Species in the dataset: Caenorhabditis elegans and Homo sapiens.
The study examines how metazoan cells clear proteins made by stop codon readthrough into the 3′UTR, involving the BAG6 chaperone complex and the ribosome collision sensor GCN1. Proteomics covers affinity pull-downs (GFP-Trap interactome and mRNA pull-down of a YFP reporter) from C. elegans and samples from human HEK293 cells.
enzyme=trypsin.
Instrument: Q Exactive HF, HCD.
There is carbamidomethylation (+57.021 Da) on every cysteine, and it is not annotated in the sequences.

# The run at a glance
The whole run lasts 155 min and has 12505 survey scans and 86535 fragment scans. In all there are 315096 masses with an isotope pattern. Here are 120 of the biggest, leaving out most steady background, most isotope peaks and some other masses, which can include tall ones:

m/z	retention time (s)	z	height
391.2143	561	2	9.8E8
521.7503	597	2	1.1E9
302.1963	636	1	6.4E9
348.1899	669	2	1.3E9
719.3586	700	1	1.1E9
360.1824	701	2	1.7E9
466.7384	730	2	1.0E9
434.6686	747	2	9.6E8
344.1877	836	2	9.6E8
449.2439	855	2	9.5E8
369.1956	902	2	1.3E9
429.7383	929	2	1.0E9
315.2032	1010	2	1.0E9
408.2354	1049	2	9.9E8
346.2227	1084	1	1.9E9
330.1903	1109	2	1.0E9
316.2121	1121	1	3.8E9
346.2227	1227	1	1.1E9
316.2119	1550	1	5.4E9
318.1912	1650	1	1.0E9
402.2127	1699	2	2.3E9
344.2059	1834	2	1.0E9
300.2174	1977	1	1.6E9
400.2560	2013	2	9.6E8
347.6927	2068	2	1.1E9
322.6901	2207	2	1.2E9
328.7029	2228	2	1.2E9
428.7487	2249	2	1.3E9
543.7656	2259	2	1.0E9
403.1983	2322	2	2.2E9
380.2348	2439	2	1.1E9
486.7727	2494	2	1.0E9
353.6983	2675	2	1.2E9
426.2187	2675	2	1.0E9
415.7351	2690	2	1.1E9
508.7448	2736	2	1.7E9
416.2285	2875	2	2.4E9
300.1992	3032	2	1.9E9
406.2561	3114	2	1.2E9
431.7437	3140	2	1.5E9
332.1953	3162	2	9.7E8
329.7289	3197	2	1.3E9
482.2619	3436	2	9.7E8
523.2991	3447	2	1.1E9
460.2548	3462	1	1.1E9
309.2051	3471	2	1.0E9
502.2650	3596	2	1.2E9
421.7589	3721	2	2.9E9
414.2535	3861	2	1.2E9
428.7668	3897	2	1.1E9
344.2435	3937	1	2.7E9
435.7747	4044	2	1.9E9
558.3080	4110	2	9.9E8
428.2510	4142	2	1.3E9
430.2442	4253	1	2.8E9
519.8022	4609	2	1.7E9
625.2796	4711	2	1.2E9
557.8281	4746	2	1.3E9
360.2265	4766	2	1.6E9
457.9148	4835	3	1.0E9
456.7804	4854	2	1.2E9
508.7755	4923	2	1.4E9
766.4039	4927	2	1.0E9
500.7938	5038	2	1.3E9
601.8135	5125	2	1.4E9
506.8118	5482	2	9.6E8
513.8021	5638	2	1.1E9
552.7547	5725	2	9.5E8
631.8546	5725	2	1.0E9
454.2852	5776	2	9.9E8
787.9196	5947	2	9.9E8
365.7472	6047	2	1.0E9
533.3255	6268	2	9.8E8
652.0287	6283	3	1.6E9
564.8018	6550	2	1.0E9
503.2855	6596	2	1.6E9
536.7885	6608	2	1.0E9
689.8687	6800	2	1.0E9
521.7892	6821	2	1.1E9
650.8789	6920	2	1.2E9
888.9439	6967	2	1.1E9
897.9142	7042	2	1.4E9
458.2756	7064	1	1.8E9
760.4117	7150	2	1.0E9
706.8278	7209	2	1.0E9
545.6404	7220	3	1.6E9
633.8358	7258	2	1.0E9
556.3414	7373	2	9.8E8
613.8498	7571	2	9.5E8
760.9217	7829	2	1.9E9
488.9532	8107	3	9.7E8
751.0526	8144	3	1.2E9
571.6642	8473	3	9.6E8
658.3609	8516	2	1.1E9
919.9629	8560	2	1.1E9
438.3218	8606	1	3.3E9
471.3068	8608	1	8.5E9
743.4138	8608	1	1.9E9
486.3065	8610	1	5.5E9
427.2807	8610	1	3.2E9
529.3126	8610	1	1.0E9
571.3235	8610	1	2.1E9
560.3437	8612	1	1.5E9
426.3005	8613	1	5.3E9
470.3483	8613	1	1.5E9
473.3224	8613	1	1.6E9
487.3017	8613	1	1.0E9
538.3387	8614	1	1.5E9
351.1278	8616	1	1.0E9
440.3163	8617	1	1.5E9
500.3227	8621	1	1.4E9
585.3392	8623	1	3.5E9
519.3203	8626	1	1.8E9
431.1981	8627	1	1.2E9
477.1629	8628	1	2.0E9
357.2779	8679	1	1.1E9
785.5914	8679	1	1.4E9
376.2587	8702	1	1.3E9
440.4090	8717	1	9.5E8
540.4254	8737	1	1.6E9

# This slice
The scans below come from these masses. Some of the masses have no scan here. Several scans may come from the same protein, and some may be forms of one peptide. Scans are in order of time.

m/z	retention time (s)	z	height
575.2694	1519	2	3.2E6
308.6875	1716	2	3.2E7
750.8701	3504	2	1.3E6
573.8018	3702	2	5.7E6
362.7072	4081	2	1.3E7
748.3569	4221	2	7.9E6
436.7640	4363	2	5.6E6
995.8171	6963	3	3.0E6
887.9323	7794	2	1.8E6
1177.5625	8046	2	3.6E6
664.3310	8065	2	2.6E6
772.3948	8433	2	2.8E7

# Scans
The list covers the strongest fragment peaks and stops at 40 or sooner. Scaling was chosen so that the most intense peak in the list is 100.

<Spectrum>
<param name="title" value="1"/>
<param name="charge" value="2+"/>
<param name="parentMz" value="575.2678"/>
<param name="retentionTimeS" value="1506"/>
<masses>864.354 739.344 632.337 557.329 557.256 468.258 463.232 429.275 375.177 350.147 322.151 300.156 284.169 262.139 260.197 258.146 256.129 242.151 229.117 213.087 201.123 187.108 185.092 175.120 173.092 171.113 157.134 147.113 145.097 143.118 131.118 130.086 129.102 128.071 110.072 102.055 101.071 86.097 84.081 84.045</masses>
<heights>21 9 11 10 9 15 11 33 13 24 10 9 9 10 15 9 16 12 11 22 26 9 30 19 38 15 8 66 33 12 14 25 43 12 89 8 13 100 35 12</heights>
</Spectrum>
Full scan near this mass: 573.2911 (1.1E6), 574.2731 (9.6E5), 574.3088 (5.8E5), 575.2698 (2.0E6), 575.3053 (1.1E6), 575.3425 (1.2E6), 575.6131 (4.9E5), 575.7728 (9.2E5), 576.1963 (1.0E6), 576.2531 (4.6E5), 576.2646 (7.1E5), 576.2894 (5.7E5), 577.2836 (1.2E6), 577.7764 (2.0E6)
Peak identities:
  147.113 y1
  864.354 y8
  173.092 b2
  129.102 y1-18
  130.086 y1-17
  145.097 a2
  242.151 int. ALG
  84.045 imm. E-18
  84.081 imm. K-17
  86.097 imm. L/I
  102.055 imm. E
Assignment: TALGADEANCK
Probability correct: 0.90
From: CARMIL pleckstrin homology domain-containing protein (crml-1, Q21301)

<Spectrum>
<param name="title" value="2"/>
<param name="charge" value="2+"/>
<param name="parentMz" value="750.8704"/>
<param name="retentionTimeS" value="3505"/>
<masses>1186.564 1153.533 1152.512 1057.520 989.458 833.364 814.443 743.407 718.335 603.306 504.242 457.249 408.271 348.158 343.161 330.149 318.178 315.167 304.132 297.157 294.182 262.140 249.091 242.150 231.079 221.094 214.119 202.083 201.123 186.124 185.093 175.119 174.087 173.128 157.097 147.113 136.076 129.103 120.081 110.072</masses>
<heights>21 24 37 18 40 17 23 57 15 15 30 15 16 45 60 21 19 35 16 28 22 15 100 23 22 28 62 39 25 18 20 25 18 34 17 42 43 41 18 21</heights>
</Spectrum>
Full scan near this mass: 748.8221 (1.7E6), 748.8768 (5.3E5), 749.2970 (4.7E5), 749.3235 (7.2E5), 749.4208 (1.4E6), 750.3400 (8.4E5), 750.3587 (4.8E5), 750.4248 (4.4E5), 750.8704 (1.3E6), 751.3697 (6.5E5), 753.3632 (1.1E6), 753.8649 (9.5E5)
Peak identities:
  147.113 y1
  318.178 y3
  743.407 y7
  814.443 y8
  1057.520 y10
  1186.564 y11
  202.083 b2
  315.167 b3
  129.103 y1-18
  297.157 b3-18
  174.087 a2
Assignment: NSIEDQAPTNLGNK
Probability correct: 0.99
From: RING-type domain-containing protein (rike-1, A0A9J5DGE9)
Looks chimeric with: M[Oxidation]TVYGVDDVNQDK, charge 2, m/z 750.34; its peaks: b2 249.091, y2 262.140, b3 348.158, y4 504.242, y5 603.306, y6 718.335, y7 833.364, y9 989.458, y10 1152.512

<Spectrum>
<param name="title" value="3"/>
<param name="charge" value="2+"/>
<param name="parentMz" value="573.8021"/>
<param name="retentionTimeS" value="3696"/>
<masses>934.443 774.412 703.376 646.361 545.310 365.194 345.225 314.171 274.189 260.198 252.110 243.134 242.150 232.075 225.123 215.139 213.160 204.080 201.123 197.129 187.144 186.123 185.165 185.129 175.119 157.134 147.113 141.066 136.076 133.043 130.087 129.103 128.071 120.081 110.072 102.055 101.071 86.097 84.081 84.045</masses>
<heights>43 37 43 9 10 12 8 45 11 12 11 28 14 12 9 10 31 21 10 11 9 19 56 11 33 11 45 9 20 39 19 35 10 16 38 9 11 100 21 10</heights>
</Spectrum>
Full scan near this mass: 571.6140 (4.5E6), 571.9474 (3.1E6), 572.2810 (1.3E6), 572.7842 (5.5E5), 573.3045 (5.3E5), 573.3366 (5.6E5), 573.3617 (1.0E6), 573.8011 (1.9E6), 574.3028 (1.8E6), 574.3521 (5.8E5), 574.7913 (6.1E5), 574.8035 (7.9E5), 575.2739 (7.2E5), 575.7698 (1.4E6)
Peak identities:
  175.119 y1
  345.225 y3
  545.310 y5
  703.376 y7
  774.412 y8
  934.443 y9
  213.160 b2
  185.165 a2
  204.080 int. CA-28
  215.139 int. EL-28
  225.123 int. EL-18
  232.075 int. CA
  243.134 int. EL
  314.171 int. AEL
  84.045 imm. E-18
  86.097 imm. L/I
  102.055 imm. E
  133.043 imm. C(cam)
Assignment: VLCAGTAELGR
Probability correct: 0.99
From: Inositol monophosphatase ttx-7 (ttx-7, Q19420)

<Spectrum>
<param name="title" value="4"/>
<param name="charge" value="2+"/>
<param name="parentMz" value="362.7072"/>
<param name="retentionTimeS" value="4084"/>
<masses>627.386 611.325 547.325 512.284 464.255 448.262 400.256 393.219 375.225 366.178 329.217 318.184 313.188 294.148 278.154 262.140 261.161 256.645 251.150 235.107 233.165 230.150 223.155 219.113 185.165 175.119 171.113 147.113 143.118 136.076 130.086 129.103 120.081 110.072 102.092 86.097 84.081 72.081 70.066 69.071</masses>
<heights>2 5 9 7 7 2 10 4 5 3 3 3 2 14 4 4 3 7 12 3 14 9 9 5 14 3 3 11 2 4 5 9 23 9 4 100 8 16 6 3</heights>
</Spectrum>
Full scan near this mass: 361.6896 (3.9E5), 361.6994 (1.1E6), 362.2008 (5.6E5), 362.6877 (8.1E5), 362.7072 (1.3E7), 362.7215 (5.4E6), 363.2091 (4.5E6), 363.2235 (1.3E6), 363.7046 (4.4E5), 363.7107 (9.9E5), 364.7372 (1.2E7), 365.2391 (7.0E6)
Peak identities:
  147.113 y1
  261.161 y2
  611.325 y6
  251.150 b2
  393.219 b4
  464.255 b5
  129.103 y1-18
  130.086 y1-17
  223.155 a2
  84.081 imm. K-17
  86.097 imm. L/I
  110.072 imm. H
Assignment: IHAAANK
Probability correct: 0.55
From: Fatty Acid CoA Synthetase family (acs-10, O02200), if the peptide is right

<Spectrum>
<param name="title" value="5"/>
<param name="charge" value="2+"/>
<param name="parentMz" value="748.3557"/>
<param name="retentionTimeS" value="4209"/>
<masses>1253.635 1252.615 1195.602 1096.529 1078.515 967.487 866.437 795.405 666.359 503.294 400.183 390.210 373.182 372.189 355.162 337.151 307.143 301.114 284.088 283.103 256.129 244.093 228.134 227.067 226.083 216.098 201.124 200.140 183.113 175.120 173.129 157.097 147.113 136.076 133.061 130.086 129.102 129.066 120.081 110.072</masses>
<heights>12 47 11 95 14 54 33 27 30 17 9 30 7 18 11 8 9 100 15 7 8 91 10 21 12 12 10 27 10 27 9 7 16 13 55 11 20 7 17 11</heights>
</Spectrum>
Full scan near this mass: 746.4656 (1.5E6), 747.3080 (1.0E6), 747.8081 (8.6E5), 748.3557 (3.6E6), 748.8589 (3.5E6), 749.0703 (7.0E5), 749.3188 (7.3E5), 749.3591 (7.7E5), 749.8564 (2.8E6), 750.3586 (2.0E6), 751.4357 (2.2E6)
Peak identities:
  175.120 y1
  390.210 y3
  503.294 y4
  666.359 y5
  795.405 y6
  866.437 y7
  967.487 y8
  1096.529 y9
  1195.602 y10
  1252.615 y11
  244.093 b2
  301.114 b3
  400.183 b4
  373.182 y3-17
  1078.515 y9-18
  226.083 b2-18
  227.067 b2-17
  283.103 b3-18
  284.088 b3-17
  216.098 a2
  372.189 a4
  129.102 int. GV-28
  157.097 int. GV
  173.129 int. IS-28
  183.113 int. IS-18
  201.124 int. IS
  136.076 imm. Y
Assignment: DQGVETAEYISQR
Probability correct: 0.99
From: FHA domain-containing protein (edc-4, A0A8S4QCB9)

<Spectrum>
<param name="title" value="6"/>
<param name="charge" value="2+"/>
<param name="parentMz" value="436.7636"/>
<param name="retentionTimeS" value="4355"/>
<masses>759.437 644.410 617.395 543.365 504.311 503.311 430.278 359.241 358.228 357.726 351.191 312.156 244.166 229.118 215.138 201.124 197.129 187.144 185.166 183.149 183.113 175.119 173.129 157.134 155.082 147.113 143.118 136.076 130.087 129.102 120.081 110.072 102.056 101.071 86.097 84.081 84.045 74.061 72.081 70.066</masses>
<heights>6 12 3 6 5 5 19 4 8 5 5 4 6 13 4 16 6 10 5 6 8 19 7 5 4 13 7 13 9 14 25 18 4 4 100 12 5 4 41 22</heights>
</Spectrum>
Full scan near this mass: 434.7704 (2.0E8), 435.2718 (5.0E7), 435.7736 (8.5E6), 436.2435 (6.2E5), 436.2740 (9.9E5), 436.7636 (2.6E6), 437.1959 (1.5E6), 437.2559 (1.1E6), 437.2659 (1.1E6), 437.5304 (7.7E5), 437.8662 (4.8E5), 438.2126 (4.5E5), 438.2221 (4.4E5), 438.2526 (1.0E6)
Peak identities:
  175.119 y1
  359.241 y3
  430.278 y4
  543.365 y5
  644.410 y6
  759.437 y7
  229.118 b2
  312.156 b3-18
  201.124 a2
  187.144 int. TI-28
  197.129 int. TI-18
  215.138 int. TI
  74.061 imm. T
  86.097 imm. L/I
Assignment: LDTIAAIR
Probability correct: 0.95
From: FHA domain-containing protein (edc-4, A0A8S4QCB9)

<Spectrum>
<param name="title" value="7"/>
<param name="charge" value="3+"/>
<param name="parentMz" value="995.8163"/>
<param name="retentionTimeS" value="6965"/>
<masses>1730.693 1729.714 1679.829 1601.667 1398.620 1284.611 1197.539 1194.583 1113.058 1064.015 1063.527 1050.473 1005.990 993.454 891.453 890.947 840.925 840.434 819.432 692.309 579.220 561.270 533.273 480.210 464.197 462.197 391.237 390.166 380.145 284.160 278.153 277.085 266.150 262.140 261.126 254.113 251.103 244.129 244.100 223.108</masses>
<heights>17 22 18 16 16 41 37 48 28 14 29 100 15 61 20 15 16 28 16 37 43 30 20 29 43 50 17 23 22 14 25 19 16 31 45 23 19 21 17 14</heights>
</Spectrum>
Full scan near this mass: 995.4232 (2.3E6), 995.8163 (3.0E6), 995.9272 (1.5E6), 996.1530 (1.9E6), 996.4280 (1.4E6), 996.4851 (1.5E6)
Peak identities:
  278.153 y2
  391.237 y3
  819.432 y8
  1679.829 y15
  840.434 y15(2+)
  890.947 y16(2+)
  1005.990 y18(2+)
  1063.527 y19(2+)
  1113.058 y20(2+)
  1194.583 y21(2+)
  261.126 y2-17
  480.210 b5-18
  266.150 int. PSV-18
  284.160 int. PSV
  891.453 y16(2+) M+1
Assignment: EPSPSVYVDTETPEHQQLQNSGGLLMK with an M+1 precursor
Probability correct: 0.90
From: FHA domain-containing protein (edc-4, A0A8S4QCB9)

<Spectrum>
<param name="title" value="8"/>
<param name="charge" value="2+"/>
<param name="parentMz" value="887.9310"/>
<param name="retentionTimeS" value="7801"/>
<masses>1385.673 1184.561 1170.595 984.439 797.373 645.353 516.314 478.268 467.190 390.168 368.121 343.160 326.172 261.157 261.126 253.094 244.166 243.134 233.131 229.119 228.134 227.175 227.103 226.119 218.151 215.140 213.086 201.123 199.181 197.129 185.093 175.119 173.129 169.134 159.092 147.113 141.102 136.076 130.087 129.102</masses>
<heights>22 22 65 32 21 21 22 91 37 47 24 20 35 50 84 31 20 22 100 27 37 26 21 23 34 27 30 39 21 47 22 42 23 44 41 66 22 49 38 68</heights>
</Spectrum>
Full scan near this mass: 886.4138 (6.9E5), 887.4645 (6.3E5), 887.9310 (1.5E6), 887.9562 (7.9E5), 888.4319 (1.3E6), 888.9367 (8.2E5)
Peak identities:
  147.113 y1
  261.157 y2
  516.314 y5
  645.353 y6
  1170.595 y11
  1385.673 y13
  261.126 b2
  390.168 b3
  129.102 y1-18
  130.087 y1-17
  197.129 b2-64
  326.172 b3-64
  233.131 a2
Assignment: M[Oxidation]IETNPEEAVEAALNK
Probability correct: 0.90
From: FHA domain-containing protein (edc-4, A0A8S4QCB9)

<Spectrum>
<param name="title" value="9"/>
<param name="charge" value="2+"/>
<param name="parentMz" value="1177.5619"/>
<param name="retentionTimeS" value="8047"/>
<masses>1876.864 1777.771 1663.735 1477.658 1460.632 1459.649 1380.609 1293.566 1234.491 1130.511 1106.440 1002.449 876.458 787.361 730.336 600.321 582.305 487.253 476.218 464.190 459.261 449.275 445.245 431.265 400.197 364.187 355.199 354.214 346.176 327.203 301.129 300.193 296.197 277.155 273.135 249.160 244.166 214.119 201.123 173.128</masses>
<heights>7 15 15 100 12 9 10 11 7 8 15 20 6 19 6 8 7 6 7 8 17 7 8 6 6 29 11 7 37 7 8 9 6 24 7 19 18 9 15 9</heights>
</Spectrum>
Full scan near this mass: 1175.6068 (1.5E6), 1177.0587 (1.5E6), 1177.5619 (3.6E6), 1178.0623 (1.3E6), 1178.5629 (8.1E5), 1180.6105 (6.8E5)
Peak identities:
  244.166 y2
  487.253 y4
  730.336 y6
  787.361 y7
  1002.449 y9
  1130.511 y10
  1293.566 y11
  1380.609 y12
  1477.658 y13
  1663.735 y14
  1777.771 y15
  1876.864 y16
  277.155 b2
  364.187 b3
  876.458 b7
  354.214 y3-18
  355.199 y3-17
  1459.649 y13-18
  1460.632 y13-17
  346.176 b3-18
  459.261 b4-18
  249.160 a2
  173.128 int. LS-28
  201.123 int. LS
  214.119 int. VN
  273.135 int. NW-28
  300.193 int. SIV
  301.129 int. NW
  327.203 int. IVN
  400.197 int. VNW
  476.218 int. PSYQ
Assignment: YLSIVNWPSYQSQGNEDQPK with an M+1 precursor
Probability correct: 0.99
From: FHA domain-containing protein (edc-4, A0A8S4QCB9)

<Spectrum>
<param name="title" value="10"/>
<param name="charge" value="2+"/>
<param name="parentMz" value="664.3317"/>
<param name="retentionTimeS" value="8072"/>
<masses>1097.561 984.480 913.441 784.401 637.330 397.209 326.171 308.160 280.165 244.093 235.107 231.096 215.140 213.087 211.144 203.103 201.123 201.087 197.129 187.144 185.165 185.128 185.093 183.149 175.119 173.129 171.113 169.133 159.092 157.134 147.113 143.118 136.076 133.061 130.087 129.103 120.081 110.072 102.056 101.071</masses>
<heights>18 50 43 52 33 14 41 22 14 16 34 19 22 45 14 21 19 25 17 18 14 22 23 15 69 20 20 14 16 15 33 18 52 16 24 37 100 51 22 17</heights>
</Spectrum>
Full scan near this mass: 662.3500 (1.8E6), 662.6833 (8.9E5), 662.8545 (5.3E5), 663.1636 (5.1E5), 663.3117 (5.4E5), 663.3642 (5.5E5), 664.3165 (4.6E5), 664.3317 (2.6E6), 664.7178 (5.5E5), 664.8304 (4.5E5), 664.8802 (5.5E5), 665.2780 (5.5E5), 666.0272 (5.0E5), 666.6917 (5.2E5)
Peak identities:
  175.119 y1
  637.330 y5
  784.401 y6
  913.441 y7
  984.480 y8
  1097.561 y9
  231.096 b2
  213.087 b2-18
  326.171 b3-18
  397.209 b4-18
  102.056 a1
  203.103 a2
  157.134 int. LA-28
  185.128 int. LA
  187.144 int. TL-28
  197.129 int. TL-18
  201.087 int. AE
  215.140 int. TL
  235.107 int. FS
  120.081 imm. F
Assignment: ETLAEFSFIDR
Probability correct: 0.99
From: EGF-like domain-containing protein (chts-1, A0A4V0IK15)

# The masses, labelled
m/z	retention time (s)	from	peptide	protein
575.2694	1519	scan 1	TALGADEANCK	crml-1
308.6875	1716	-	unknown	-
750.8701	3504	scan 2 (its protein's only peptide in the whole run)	NSIEDQAPTNLGNK	rike-1 (rests on one peptide)
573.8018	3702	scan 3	VLCAGTAELGR	ttx-7
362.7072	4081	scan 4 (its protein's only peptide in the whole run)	IHAAANK (uncertain)	acs-10, if the peptide is right (rests on one peptide)
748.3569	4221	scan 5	DQGVETAEYISQR	edc-4
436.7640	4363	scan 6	LDTIAAIR	edc-4
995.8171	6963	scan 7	EPSPSVYVDTETPEHQQLQNSGGLLMK with an M+1 precursor	edc-4
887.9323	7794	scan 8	M[Oxidation]IETNPEEAVEAALNK	edc-4
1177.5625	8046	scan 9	YLSIVNWPSYQSQGNEDQPK with an M+1 precursor	edc-4
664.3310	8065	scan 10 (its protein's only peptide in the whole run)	ETLAEFSFIDR	chts-1 (rests on one peptide)
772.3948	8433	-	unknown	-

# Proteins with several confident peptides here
- Scans 5, 6, 7, 8 and 9: 5 peptides of FHA domain-containing protein (edc-4, A0A8S4QCB9). These scans cover residues 150-169, 487-513, 585-592, 608-620 and 696-711 of its 845 residues.